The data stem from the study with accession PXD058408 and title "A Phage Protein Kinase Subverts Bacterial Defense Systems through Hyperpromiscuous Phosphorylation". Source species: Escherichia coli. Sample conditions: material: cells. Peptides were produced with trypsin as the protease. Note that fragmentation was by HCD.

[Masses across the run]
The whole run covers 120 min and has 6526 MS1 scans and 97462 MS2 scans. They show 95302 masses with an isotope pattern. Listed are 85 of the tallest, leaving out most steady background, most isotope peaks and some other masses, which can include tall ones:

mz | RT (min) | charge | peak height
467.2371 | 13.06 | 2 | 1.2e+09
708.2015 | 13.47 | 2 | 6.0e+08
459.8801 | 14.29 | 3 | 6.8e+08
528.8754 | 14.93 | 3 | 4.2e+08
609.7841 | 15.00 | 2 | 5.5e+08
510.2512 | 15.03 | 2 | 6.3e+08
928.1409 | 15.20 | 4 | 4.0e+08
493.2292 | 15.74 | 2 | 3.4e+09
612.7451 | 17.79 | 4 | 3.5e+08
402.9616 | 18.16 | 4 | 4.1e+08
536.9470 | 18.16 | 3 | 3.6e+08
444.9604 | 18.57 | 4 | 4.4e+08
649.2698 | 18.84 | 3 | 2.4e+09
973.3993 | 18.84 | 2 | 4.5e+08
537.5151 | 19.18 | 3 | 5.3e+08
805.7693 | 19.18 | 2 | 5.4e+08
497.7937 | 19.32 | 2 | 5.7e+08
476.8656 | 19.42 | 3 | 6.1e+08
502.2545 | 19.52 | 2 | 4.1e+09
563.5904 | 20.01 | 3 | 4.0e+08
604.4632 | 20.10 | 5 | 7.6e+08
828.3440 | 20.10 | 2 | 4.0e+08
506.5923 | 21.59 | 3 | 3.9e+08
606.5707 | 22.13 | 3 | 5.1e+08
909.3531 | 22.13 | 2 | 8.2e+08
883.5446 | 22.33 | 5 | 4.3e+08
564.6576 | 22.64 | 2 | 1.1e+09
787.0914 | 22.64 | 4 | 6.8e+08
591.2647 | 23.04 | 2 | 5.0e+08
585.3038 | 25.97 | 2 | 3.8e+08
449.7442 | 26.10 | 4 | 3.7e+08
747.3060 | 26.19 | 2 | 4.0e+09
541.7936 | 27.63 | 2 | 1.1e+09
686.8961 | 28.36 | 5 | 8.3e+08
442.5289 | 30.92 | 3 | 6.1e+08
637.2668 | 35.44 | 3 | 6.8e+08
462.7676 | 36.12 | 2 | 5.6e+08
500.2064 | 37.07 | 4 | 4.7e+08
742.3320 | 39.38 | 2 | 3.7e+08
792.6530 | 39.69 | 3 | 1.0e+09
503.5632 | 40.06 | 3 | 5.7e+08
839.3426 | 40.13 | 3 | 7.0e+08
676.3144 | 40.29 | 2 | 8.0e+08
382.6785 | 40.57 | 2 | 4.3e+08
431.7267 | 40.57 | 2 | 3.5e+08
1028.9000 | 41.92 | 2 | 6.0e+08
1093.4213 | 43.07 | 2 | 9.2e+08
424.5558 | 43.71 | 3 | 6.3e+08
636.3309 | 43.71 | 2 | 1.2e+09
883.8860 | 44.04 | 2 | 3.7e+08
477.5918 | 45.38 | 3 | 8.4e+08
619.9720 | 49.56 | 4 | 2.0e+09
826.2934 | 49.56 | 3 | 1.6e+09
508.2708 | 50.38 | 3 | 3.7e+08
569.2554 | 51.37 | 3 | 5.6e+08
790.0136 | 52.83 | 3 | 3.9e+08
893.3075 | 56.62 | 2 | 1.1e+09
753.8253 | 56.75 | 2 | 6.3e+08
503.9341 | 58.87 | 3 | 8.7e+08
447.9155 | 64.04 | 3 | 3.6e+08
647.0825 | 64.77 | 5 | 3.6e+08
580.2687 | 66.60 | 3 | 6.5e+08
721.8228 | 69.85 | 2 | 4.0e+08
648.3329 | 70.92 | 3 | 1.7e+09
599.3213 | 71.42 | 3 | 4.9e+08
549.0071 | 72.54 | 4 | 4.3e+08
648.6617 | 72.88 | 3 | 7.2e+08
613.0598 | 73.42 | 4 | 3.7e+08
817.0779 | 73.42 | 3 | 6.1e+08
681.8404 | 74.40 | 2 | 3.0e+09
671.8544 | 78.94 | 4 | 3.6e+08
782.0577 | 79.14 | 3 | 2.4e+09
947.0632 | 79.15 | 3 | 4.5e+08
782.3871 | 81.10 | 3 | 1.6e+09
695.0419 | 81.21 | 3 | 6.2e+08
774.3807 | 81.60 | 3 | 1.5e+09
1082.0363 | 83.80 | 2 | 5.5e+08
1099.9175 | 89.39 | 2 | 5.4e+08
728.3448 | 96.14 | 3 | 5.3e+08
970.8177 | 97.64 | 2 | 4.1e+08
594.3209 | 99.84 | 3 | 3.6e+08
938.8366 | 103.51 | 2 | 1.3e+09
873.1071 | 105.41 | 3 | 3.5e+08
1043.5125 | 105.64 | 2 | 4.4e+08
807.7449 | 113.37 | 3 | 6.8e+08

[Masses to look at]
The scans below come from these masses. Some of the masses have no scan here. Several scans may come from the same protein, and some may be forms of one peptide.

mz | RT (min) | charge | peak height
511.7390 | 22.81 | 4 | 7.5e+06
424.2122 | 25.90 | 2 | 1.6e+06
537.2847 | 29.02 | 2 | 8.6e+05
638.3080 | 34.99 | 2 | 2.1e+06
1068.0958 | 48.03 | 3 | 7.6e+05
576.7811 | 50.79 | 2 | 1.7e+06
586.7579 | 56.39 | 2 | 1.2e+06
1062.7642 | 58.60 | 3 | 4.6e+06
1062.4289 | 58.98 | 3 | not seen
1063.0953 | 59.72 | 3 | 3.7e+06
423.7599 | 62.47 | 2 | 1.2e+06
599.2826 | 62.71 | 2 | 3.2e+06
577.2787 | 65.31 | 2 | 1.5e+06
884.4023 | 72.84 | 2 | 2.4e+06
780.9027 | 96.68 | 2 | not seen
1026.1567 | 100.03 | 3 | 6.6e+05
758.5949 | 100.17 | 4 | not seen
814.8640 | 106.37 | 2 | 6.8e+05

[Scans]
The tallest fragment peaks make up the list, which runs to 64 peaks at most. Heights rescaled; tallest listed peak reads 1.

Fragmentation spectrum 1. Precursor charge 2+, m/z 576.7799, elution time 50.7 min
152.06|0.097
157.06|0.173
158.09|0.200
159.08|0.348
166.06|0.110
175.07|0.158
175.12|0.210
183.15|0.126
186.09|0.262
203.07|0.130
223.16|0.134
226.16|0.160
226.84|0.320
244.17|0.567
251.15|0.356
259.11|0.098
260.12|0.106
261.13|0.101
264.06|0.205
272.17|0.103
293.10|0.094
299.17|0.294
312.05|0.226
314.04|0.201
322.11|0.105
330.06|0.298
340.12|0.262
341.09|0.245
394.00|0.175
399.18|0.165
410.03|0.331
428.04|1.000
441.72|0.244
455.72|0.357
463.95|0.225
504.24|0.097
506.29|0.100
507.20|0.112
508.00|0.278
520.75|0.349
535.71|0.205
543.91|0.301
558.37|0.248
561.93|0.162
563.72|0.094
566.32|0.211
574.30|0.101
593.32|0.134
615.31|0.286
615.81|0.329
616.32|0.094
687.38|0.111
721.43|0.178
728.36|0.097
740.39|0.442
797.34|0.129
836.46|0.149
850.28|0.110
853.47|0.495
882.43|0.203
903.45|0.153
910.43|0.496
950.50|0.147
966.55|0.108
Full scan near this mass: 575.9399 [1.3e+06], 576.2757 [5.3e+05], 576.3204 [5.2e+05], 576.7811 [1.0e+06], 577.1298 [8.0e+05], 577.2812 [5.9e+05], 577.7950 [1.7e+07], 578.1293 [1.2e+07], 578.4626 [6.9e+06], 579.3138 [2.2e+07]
Fragment assignments: 175.07 = a2 | 203.07 = b2 | 558.37 = y5 | 721.43 = y6 | 836.46 = y7 | 950.50 = y8
Interpretation: SDNDYAQLVK
ID confidence: probable
Close rivals: none close
Apparently also in the isolation window: NAIIFSPHPR/2 at m/z 576.32, with 175.12 = y1 | 186.09 = b2 | 272.17 = y2 | 299.17 = b3 | 506.29 = y4 | 593.32 = y5 | 740.39 = y6 | 853.47 = y7 | 966.55 = y8

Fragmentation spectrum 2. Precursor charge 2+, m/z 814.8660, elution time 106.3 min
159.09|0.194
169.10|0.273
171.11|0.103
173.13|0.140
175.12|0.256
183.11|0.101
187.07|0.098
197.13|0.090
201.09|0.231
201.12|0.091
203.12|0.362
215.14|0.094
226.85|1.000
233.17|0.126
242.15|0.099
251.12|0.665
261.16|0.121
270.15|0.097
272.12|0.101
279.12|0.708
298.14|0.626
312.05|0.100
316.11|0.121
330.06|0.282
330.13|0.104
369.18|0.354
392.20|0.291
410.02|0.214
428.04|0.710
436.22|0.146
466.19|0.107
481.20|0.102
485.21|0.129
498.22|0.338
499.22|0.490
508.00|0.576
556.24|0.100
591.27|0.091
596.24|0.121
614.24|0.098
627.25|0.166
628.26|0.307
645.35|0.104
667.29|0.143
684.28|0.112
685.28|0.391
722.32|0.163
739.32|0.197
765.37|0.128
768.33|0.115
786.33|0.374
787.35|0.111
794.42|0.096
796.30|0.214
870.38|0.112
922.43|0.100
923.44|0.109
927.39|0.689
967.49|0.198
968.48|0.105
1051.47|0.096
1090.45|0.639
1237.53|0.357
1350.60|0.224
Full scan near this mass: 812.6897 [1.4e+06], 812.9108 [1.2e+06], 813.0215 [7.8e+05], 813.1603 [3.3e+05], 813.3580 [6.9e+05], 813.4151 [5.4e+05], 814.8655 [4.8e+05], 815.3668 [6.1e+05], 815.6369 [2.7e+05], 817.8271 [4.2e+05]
Fragment assignments: 251.12 = a2 | 279.12 = b2 | 392.20 = b3 | 436.22 = y4 | 667.29 = y12-NH3++ | 739.32 = y7 | 870.38 = y8 | 927.39 = y9 | 1090.45 = y10 | 1237.53 = y11 | 1350.60 = y12
Interpretation: FMLFYGMSSESAMK
ID confidence: secure
Close rivals: none close

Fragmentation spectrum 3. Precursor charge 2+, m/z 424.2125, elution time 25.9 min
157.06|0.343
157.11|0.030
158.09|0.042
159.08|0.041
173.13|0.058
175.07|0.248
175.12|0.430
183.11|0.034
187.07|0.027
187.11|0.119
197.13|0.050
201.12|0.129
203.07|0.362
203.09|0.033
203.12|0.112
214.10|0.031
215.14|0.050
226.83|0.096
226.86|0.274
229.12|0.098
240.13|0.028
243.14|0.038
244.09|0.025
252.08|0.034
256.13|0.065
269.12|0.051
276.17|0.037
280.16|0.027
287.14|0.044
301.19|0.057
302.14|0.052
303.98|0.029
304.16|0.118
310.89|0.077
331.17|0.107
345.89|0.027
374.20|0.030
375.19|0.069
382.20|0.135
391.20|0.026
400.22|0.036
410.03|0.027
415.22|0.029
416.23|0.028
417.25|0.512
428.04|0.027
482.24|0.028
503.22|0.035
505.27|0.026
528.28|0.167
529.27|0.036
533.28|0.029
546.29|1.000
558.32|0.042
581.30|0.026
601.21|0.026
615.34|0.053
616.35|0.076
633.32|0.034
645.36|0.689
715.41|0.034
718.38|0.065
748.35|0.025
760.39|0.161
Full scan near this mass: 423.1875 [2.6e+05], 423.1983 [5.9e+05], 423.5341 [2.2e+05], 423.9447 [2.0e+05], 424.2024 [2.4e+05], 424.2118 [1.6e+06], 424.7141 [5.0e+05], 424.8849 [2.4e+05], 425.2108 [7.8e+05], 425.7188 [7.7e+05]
Fragment assignments: 157.11 = y1-H2O | 158.09 = y1-NH3 | 175.07 = a2 | 175.12 = y1 | 201.12 = VE-CO internal | 203.07 = b2 | 215.14 = EL-CO internal | 229.12 = VE internal | 243.14 = EL internal | 287.14 = y2-NH3 | 302.14 = b3 | 304.16 = y2 | 400.22 = y3-NH3 | 417.25 = y3 | 528.28 = y4-H2O | 546.29 = y4 | 645.36 = y5 | 760.39 = y6
Interpretation: SDVELER
ID confidence: secure
Close rivals: none close

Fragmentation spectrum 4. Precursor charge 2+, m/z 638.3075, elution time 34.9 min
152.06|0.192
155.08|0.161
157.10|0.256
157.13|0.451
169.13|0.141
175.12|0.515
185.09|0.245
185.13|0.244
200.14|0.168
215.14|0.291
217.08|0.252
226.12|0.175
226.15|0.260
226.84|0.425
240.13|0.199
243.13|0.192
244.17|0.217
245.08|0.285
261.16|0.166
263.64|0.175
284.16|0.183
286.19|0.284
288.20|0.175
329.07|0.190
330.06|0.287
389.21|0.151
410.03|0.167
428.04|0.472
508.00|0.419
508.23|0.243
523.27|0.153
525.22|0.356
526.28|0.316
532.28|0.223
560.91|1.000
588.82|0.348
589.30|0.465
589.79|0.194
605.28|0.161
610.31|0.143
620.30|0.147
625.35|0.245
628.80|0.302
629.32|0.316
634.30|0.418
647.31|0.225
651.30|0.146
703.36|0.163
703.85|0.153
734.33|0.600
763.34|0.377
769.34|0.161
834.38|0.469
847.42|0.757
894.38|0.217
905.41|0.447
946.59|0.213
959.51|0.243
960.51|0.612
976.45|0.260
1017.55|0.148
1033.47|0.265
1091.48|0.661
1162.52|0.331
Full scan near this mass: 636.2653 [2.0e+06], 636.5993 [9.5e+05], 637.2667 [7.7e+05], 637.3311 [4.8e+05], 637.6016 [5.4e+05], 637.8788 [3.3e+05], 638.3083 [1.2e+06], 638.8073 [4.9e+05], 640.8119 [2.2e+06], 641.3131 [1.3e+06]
Fragment assignments: 175.12 = y1 | 215.14 = a2 | 243.13 = b2 | 508.23 = y9-H2O++ | 634.30 = y5 | 763.34 = y6 | 834.38 = y7 | 905.41 = y8 | 1033.47 = y9 | 1162.52 = y10
Interpretation: IEQAAEGLEC(+57.02)R
ID confidence: secure
Close rivals: none close

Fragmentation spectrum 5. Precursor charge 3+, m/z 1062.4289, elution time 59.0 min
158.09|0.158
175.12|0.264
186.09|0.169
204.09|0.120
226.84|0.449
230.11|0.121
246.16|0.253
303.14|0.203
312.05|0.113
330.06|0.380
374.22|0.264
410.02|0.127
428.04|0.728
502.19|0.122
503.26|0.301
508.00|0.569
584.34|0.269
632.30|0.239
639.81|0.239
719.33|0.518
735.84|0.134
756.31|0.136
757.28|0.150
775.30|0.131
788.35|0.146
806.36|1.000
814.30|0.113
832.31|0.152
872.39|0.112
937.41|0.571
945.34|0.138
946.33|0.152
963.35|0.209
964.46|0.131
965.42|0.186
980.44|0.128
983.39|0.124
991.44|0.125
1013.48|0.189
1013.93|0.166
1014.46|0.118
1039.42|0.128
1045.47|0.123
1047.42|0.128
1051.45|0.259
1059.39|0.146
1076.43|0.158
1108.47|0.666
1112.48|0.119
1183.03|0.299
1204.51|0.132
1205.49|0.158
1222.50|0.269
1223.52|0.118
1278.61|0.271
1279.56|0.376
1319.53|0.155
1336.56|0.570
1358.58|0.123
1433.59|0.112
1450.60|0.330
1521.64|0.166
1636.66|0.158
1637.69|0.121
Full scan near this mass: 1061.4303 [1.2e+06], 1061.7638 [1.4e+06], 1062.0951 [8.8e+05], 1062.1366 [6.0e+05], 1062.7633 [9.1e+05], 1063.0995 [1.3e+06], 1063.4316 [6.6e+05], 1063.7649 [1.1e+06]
Fragment assignments: nothing assigned
Interpretation: not identified

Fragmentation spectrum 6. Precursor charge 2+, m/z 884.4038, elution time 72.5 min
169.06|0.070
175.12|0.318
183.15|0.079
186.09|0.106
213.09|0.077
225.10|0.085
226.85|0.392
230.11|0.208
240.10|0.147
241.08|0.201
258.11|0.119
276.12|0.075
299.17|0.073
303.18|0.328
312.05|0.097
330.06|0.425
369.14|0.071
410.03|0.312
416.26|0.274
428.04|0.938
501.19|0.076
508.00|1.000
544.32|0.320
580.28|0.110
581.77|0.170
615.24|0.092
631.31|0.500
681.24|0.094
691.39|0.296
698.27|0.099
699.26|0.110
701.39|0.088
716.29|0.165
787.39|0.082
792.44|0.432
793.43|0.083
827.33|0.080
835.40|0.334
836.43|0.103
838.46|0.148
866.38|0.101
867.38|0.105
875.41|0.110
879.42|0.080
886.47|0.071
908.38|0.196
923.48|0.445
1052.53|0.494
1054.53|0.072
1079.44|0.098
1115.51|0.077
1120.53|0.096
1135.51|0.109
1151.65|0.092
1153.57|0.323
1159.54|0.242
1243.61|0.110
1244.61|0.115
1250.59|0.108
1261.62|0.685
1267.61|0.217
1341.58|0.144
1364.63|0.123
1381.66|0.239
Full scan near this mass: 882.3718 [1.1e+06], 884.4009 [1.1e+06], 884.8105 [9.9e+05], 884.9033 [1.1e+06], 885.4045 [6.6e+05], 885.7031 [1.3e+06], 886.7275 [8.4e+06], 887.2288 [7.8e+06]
Fragment assignments: 175.12 = y1 | 241.08 = b2-H2O | 303.18 = y2 | 369.14 = b3-H2O | 416.26 = y3 | 501.19 = b4 | 544.32 = y4 | 615.24 = b5 | 691.39 = y5 | 698.27 = b6-H2O | 699.26 = b6-NH3 | 716.29 = b6 | 792.44 = y6 | 923.48 = y7 | 1052.53 = y8 | 1153.57 = y9 | 1250.59 = y10-NH3 | 1267.61 = y10 | 1364.63 = y11-NH3 | 1381.66 = y11
Interpretation: (+42.01)-SEQNNTEMTFQIQR
ID confidence: secure
Close rivals: none close

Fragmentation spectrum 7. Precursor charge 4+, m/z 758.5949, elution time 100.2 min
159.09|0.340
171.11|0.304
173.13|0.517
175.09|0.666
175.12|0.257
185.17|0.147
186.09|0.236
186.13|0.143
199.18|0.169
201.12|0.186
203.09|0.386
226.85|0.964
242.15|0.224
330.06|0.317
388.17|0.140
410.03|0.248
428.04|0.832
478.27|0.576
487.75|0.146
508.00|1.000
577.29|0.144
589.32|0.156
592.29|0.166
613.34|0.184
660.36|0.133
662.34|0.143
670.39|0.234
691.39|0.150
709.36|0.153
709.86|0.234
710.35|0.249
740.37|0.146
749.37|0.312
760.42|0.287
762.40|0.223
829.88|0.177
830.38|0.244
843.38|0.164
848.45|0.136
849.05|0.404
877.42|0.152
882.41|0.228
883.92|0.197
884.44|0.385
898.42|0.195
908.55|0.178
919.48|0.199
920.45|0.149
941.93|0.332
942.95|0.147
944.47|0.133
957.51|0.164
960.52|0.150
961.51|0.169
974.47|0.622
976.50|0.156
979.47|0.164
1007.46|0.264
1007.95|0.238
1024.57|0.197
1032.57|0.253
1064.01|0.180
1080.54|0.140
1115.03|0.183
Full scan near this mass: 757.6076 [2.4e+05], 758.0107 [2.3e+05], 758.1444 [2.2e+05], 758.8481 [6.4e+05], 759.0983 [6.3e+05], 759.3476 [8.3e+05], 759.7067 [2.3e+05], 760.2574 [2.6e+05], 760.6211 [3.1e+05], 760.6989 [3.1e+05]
Fragment assignments: 175.09 = a2 | 175.12 = y1 | 203.09 = b2 | 388.17 = b4 | 487.75 = y10++ | 592.29 = y6 | 762.40 = y8 | 829.88 = y16++ | 830.38 = y16++ isotope | 849.05 = y24+++ | 877.42 = y9 | 898.42 = y17++ | 941.93 = y18++ | 974.47 = y10 | 1007.46 = y19++ | 1064.01 = y20++
Interpretation: AMANVGEMTLMSHFAEAEHPDGISGAMAR
ID confidence: probable
Close rivals: none close

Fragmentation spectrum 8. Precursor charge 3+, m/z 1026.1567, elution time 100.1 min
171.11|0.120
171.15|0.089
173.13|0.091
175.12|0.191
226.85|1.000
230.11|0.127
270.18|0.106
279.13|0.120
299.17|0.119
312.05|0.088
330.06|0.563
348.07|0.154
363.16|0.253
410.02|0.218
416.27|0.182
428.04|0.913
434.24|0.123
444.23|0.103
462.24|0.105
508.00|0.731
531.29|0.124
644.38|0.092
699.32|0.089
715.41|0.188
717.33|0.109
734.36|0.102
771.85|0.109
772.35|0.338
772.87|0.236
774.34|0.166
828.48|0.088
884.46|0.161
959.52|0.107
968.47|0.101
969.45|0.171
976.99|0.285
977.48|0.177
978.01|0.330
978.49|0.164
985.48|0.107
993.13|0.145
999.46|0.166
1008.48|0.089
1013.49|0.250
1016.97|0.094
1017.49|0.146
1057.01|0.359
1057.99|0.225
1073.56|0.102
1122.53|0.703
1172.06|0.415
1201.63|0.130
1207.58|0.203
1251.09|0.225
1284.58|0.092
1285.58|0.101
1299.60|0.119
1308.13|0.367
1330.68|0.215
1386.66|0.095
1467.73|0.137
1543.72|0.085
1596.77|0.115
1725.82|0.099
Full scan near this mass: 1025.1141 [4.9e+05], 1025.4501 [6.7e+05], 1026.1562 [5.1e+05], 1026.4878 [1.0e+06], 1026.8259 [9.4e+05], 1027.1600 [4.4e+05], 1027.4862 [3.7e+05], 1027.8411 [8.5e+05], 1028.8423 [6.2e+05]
Fragment assignments: 175.12 = y1 | 363.16 = b4 | 416.27 = y4 | 434.24 = a5 | 444.23 = b5-H2O | 462.24 = b5 | 531.29 = y5 | 644.38 = y6 | 715.41 = y7 | 717.33 = b8-NH3 | 734.36 = b8 | 828.48 = y8 | 959.52 = y9 | 1013.49 = y19++ | 1057.01 = y20++ | 1073.56 = y10 | 1122.53 = y21++ | 1172.06 = y22++ | 1201.63 = y11 | 1207.58 = y23++ | 1251.09 = y24++ | 1299.60 = y25-NH3++ | 1308.13 = y25++ | 1330.68 = y12 | 1467.73 = y13 | 1596.77 = y14 | 1725.82 = y15
Interpretation: ASFGVNSAVMSGGSVEEHEQNMLALDVAAR
ID confidence: secure
Close rivals: none close

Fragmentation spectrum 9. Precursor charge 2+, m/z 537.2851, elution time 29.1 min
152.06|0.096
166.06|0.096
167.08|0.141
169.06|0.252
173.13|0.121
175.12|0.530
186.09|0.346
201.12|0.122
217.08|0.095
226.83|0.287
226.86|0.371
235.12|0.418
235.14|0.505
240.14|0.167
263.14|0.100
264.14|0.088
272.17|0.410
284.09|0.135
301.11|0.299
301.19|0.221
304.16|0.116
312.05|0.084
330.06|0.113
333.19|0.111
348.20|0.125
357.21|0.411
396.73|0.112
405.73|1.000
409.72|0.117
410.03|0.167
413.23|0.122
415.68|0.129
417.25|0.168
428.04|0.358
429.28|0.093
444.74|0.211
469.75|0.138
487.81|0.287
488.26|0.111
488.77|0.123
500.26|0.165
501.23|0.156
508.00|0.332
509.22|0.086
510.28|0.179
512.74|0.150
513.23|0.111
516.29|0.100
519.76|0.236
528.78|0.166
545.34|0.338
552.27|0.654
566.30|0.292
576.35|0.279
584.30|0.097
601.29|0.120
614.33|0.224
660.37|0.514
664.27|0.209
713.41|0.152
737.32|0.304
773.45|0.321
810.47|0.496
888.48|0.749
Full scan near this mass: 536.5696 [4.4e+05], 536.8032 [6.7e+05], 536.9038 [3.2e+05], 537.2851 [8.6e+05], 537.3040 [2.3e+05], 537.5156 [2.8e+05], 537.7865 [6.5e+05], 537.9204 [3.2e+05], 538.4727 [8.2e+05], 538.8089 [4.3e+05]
Fragment assignments: 169.06 = b2-NH3 | 175.12 = y1 | 186.09 = b2 | 284.09 = b3-NH3 | 301.11 = b3 | 304.16 = y2 | 417.25 = y3 | 444.74 = y7++ | 500.26 = y8-NH3++ | 528.78 = parent-NH3++ | 545.34 = y4 | 660.37 = y5 | 773.45 = y6 | 888.48 = y7
Interpretation: GQDLDKLER
ID confidence: secure
Close rivals: none close
Apparently also in the isolation window: YVPHFKPGK/2 at m/z 536.80, with 263.14 = b2 | 301.19 = y3 | 429.28 = y4 | 576.35 = y5 | 713.41 = y6 | 810.47 = y7

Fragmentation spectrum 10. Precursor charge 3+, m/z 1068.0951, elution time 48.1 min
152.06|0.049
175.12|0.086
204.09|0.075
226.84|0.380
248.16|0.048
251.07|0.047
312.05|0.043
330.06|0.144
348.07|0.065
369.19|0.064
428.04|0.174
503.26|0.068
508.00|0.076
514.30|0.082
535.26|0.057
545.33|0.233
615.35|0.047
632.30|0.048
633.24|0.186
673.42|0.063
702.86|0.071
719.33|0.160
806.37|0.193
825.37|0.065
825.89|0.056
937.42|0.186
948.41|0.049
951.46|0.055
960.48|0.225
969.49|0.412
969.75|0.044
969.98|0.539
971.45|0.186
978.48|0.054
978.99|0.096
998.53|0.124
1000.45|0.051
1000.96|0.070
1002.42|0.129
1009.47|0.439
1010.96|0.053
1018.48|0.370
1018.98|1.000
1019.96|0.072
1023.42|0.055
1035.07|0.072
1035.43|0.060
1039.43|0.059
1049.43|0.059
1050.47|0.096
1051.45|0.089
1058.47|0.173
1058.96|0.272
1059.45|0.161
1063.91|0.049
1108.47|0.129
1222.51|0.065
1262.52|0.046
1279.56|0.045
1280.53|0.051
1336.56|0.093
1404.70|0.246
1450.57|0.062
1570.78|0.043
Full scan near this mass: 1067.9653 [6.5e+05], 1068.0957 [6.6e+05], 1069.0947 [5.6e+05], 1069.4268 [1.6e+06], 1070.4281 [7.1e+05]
Fragment assignments: 175.12 = y1 | 503.26 = y4 | 632.30 = y5 | 719.33 = y6 | 806.37 = y7 | 937.42 = y8 | 1035.43 = y21++ | 1051.45 = y9 | 1063.91 = y22++ | 1108.47 = y10 | 1222.51 = y11 | 1262.52 = y12-NH3 | 1279.56 = y12 | 1336.56 = y13
Interpretation: NASNDGSEGMLGAGTGM(+15.99)DANGGNGNMSSEEQAR
ID confidence: favoured
Close rivals: NASNDGSEGM(+15.99)LGAGTGMDANGGNGNMSSEEQAR (outside chance)
The fragments leave the site open.

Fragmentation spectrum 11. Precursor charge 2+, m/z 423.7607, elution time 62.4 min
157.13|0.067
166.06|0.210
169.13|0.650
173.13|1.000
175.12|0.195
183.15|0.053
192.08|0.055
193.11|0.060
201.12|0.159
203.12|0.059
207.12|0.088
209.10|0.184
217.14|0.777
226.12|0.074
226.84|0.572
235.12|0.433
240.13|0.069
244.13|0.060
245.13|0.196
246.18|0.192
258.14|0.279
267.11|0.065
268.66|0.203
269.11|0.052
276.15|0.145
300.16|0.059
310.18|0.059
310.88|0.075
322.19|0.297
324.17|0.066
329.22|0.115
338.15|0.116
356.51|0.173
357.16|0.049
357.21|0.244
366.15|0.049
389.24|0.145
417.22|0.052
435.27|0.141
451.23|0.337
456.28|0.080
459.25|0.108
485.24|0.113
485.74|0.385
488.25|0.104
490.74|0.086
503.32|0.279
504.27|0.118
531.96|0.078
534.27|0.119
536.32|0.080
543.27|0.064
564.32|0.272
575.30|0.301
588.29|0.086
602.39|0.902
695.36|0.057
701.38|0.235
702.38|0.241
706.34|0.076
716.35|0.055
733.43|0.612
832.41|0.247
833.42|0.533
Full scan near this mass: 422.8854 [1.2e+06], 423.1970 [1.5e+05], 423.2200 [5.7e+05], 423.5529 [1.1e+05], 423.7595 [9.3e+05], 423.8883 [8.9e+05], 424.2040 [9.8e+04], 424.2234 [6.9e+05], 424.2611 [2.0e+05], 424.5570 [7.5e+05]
Fragment assignments: 217.14 = a2 | 226.12 = VSG-H2O internal | 240.13 = SGL-H2O internal | 244.13 = VSG internal | 245.13 = b2 | 246.18 = y2 | 258.14 = SGL internal | 357.21 = VSGL internal | 488.25 = b5 | 503.32 = y5 | 602.39 = y6 | 733.43 = y7
Interpretation: IMVSGLVK
ID confidence: secure
Close rivals: none close
Apparently also in the isolation window: IAHELMADLEK/3 at m/z 423.89, with 276.15 = y2 | 322.19 = b3 | 389.24 = y3 | 451.23 = b4 | 504.27 = y4 | 564.32 = b5 | 575.30 = y5 | 695.36 = b6 | 706.34 = y6

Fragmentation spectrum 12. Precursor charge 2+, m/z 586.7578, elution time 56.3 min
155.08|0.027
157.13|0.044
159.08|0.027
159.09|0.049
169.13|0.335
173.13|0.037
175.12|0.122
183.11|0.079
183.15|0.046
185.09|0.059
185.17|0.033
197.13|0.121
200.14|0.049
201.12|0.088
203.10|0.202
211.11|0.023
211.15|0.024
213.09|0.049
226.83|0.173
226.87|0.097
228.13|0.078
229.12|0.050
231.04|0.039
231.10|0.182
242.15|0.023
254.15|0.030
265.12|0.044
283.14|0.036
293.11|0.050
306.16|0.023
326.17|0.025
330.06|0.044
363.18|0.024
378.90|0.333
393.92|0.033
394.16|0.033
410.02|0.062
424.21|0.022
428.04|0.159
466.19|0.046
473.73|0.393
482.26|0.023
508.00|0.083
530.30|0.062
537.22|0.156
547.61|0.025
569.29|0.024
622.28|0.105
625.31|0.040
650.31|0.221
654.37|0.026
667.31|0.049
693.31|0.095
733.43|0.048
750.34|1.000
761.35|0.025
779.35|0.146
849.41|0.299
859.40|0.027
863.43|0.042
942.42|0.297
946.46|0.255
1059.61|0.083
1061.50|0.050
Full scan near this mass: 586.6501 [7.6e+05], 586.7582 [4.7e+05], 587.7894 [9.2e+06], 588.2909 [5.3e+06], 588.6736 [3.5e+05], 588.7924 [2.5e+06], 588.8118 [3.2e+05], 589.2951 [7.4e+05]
Fragment assignments: 175.12 = y1 | 203.10 = a2 | 213.09 = b2-H2O | 231.10 = b2 | 306.16 = y2 | 394.16 = b3 | 466.19 = y3 | 537.22 = y4 | 650.31 = y5 | 761.35 = y6-H2O | 779.35 = y6 | 942.42 = y7
Interpretation: TEYELAC(+57.02)MR
ID confidence: secure
Close rivals: none close

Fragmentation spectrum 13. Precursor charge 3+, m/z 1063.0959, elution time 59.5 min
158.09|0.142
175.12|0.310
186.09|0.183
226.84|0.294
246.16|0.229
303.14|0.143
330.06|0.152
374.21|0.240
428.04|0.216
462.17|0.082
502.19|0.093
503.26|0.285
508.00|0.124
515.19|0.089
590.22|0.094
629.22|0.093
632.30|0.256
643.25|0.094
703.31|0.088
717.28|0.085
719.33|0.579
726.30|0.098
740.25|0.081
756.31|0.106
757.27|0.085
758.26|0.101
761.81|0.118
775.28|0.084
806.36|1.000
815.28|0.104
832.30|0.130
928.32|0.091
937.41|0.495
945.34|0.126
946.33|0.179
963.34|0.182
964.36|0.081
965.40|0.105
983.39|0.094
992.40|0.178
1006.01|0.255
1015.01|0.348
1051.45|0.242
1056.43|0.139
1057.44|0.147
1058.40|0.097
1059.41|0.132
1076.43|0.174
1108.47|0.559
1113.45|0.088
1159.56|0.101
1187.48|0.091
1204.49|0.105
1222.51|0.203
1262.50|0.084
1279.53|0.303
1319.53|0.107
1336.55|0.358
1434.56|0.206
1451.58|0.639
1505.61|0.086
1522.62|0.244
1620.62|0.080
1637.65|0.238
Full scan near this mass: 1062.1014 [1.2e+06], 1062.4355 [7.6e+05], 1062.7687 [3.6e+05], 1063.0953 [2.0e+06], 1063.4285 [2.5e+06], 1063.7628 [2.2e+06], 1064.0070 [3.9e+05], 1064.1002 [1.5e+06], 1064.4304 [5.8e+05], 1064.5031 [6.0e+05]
Fragment assignments: 158.09 = a2 | 175.12 = y1 | 186.09 = b2 | 246.16 = y2 | 374.21 = y3 | 502.19 = b5 | 503.26 = y4 | 629.22 = b7-NH3 | 632.30 = y5 | 719.33 = y6 | 726.30 = y14++ | 757.27 = b8-H2O | 758.26 = b8-NH3 | 761.81 = y15++ | 775.28 = b8 | 806.36 = y7 | 815.28 = b9-NH3 | 832.30 = b9 | 937.41 = y8 | 945.34 = b10-H2O | 946.33 = b10-NH3 | 963.34 = b10 | 983.39 = y20-H2O++ | 992.40 = y20++ | 1051.45 = y9 | 1056.43 = y22++ | 1059.41 = b11-NH3 | 1076.43 = b11 | 1108.47 = y10 | 1204.49 = b13 | 1222.51 = y11 | 1262.50 = y12-NH3 | 1279.53 = y12 | 1319.53 = y13-NH3 | 1336.55 = y13 | 1434.56 = y14-NH3 | 1451.58 = y14 | 1522.62 = y15 | 1620.62 = y16-NH3 | 1637.65 = y16
Interpretation: NASNDGSEGMLGAGTGMDAN(+0.98)GGNGNMSSEEQAR
ID confidence: secure
Close rivals: none close

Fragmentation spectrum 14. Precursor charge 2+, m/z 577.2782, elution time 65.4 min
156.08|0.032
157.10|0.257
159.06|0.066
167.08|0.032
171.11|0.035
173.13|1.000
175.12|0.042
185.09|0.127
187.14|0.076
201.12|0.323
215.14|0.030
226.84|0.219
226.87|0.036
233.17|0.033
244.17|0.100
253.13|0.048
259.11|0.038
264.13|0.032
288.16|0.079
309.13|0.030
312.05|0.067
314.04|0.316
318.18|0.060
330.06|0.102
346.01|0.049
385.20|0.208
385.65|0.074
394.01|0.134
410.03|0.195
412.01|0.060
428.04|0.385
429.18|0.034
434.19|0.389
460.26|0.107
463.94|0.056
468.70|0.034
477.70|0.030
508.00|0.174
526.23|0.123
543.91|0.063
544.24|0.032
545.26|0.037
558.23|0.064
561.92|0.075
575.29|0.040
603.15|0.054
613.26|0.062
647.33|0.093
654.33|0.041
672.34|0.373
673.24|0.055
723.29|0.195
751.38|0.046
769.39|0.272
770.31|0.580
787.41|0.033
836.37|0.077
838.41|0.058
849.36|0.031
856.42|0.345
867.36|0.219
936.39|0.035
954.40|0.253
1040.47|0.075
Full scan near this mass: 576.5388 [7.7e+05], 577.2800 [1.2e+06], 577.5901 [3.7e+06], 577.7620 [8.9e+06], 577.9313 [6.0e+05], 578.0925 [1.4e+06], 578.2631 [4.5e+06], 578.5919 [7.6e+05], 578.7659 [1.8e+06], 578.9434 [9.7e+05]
Fragment assignments: 171.11 = b2 | 318.18 = b3 | 723.29 = y7 | 836.37 = y8 | 1040.47 = y10
Interpretation: IGFIGC(+57.02)GNMGK
ID confidence: probable
Close rivals: none close

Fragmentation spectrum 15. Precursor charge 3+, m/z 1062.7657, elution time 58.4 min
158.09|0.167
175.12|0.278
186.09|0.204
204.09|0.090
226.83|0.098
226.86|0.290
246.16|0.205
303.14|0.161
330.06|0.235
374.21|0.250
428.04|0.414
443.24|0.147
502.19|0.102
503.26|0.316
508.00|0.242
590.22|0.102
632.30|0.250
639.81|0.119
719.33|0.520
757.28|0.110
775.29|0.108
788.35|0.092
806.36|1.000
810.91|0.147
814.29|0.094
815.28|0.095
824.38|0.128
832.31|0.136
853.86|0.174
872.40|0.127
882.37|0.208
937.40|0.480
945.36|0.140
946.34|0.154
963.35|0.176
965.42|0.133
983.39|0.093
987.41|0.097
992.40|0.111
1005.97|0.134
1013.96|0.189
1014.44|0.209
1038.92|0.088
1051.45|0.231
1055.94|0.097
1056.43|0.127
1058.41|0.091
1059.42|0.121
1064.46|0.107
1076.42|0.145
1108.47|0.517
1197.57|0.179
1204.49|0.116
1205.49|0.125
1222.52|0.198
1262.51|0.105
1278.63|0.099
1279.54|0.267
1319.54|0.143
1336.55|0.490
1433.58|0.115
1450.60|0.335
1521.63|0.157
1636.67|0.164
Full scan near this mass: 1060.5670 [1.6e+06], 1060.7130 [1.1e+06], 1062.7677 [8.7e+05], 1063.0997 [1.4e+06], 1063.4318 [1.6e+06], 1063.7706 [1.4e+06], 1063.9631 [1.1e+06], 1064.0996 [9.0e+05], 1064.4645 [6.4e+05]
Compared with scan 13, this peptide measures about 0.99 Da lighter. Recurring here: that scan's y6, y7, y8, y9, y10, y11, y12 and y13. Shifted by that mass, divided by the ion's charge: that scan's y14 to 1450.60, y15 to 1521.63, y16 to 1636.67, y22++ to 1055.94.
Fragment assignments: 158.09 = a2 | 175.12 = y1 | 186.09 = b2 | 246.16 = y2 | 374.21 = y3 | 502.19 = b5 | 503.26 = y4 | 632.30 = y5 | 719.33 = y6 | 775.29 = b8 | 788.35 = y7-H2O | 806.36 = y7 | 814.29 = b9-H2O | 815.28 = b9-NH3 | 832.31 = b9 | 937.40 = y8 | 963.35 = b10 | 983.39 = y20-NH3++ | 1051.45 = y9 | 1055.94 = y22++ | 1076.42 = b11 | 1108.47 = y10 | 1204.49 = b13 | 1205.49 = y11-NH3 | 1222.52 = y11 | 1262.51 = y12-NH3 | 1279.54 = y12 | 1336.55 = y13 | 1433.58 = y14-NH3 | 1450.60 = y14 | 1521.63 = y15 | 1636.67 = y16
Interpretation: NASNDGSEGMLGAGTGMDANGGNGNMSSEEQAR
ID confidence: secure
Close rivals: none close

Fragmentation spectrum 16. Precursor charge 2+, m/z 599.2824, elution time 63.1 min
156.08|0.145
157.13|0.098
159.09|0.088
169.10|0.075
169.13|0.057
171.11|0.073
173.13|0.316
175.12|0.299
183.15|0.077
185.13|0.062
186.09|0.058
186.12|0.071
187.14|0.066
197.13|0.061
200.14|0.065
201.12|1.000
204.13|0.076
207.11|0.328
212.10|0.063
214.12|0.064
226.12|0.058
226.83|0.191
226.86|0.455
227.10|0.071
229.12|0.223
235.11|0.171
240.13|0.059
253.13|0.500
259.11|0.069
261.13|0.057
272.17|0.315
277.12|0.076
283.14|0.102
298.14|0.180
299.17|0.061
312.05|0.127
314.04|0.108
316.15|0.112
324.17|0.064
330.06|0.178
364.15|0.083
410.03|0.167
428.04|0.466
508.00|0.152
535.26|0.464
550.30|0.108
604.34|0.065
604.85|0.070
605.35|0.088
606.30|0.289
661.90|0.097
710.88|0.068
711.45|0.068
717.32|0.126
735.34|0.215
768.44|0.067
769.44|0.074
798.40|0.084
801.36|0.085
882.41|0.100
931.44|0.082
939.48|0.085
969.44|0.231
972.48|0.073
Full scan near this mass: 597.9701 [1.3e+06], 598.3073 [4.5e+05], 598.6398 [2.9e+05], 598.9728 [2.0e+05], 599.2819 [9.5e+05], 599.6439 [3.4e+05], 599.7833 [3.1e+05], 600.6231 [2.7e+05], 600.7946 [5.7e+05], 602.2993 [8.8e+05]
Fragment assignments: 156.08 = y1 | 201.12 = a2 | 229.12 = b2 | 253.13 = y2 | 283.14 = APN internal | 298.14 = b3-H2O | 316.15 = b3 | 324.17 = y3 | 364.15 = SFE internal | 535.26 = y5 | 606.30 = y6 | 735.34 = y7 | 882.41 = y8 | 969.44 = y9
Interpretation: DISFEAPNAPH
ID confidence: secure
Close rivals: none close

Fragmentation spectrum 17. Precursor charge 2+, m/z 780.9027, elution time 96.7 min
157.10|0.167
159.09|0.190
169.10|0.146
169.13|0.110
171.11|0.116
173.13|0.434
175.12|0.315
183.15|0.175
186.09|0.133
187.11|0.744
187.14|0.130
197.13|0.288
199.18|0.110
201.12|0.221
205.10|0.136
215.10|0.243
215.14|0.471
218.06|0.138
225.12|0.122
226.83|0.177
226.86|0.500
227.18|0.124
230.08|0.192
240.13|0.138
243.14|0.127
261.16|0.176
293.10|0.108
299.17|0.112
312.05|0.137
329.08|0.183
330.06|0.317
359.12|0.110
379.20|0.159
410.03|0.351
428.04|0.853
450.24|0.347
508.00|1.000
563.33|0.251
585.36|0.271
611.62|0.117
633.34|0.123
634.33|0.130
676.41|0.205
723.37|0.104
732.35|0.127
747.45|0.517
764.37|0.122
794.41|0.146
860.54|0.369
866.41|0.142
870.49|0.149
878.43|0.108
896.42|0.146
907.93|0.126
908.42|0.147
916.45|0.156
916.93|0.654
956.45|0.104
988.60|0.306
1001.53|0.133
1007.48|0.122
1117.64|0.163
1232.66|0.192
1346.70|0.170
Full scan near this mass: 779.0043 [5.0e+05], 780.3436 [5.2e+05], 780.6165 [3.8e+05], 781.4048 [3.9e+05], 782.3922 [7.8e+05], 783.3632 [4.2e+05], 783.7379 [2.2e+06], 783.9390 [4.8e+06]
Fragment assignments: 187.11 = a2 | 215.10 = b2 | 359.12 = NDE internal | 379.20 = y3 | 450.24 = y4 | 563.33 = y5 | 676.41 = y6 | 747.45 = y7 | 860.54 = y8 | 988.60 = y9 | 1117.64 = y10 | 1232.66 = y11 | 1346.70 = y12
Interpretation: DVNDEQLALIATMK
ID confidence: secure
Close rivals: none close

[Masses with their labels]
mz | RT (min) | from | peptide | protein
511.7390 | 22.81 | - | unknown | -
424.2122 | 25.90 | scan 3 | SDVELER | guaC
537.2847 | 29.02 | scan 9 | GQDLDKLER | -
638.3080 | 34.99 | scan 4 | IEQAAEGLEC(+57.02)R | dadX
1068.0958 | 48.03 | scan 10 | NASNDGSEGMLGAGTGM(+15.99)DANGGNGNMSSEEQAR (site uncertain) | pal
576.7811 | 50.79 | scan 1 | SDNDYAQLVK | pepQ
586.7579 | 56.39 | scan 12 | TEYELAC(+57.02)MR | pepQ
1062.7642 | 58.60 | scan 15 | NASNDGSEGMLGAGTGMDANGGNGNMSSEEQAR | pal
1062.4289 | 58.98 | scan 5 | unknown | -
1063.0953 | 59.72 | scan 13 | NASNDGSEGMLGAGTGMDAN(+0.98)GGNGNMSSEEQAR | pal
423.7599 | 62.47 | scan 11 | IMVSGLVK | pepP
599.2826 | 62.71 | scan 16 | DISFEAPNAPH | secB
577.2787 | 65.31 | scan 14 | IGFIGC(+57.02)GNMGK | proC
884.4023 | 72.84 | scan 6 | (+42.01)-SEQNNTEMTFQIQR | secB
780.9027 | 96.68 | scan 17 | DVNDEQLALIATMK | pepQ
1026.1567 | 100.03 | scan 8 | ASFGVNSAVMSGGSVEEHEQNMLALDVAAR | -
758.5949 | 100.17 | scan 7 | AMANVGEMTLMSHFAEAEHPDGISGAMAR | dadX
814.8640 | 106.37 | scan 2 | FMLFYGMSSESAMK | guaC

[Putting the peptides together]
- Scans 1, 12 and 17: 3 peptides of Xaa-Pro dipeptidase (pepQ, P21165). These scans cover residues 163-171 and 266-289 of its 443 residues.
- Scans 2 and 3: 2 peptides of GMP reductase (guaC, Q8X984). These scans cover residues 27-33 and 263-276 of its 347 residues.
- Scans 4 and 7: 2 peptides of Alanine racemase, catabolic (dadX, Q8X4I9). These scans cover residues 147-186 of its 356 residues.
- Scans 6 and 16: 2 peptides of Protein-export protein SecB (secB, P0AG88). These scans cover residues 2-15 and 20-30 of its 155 residues.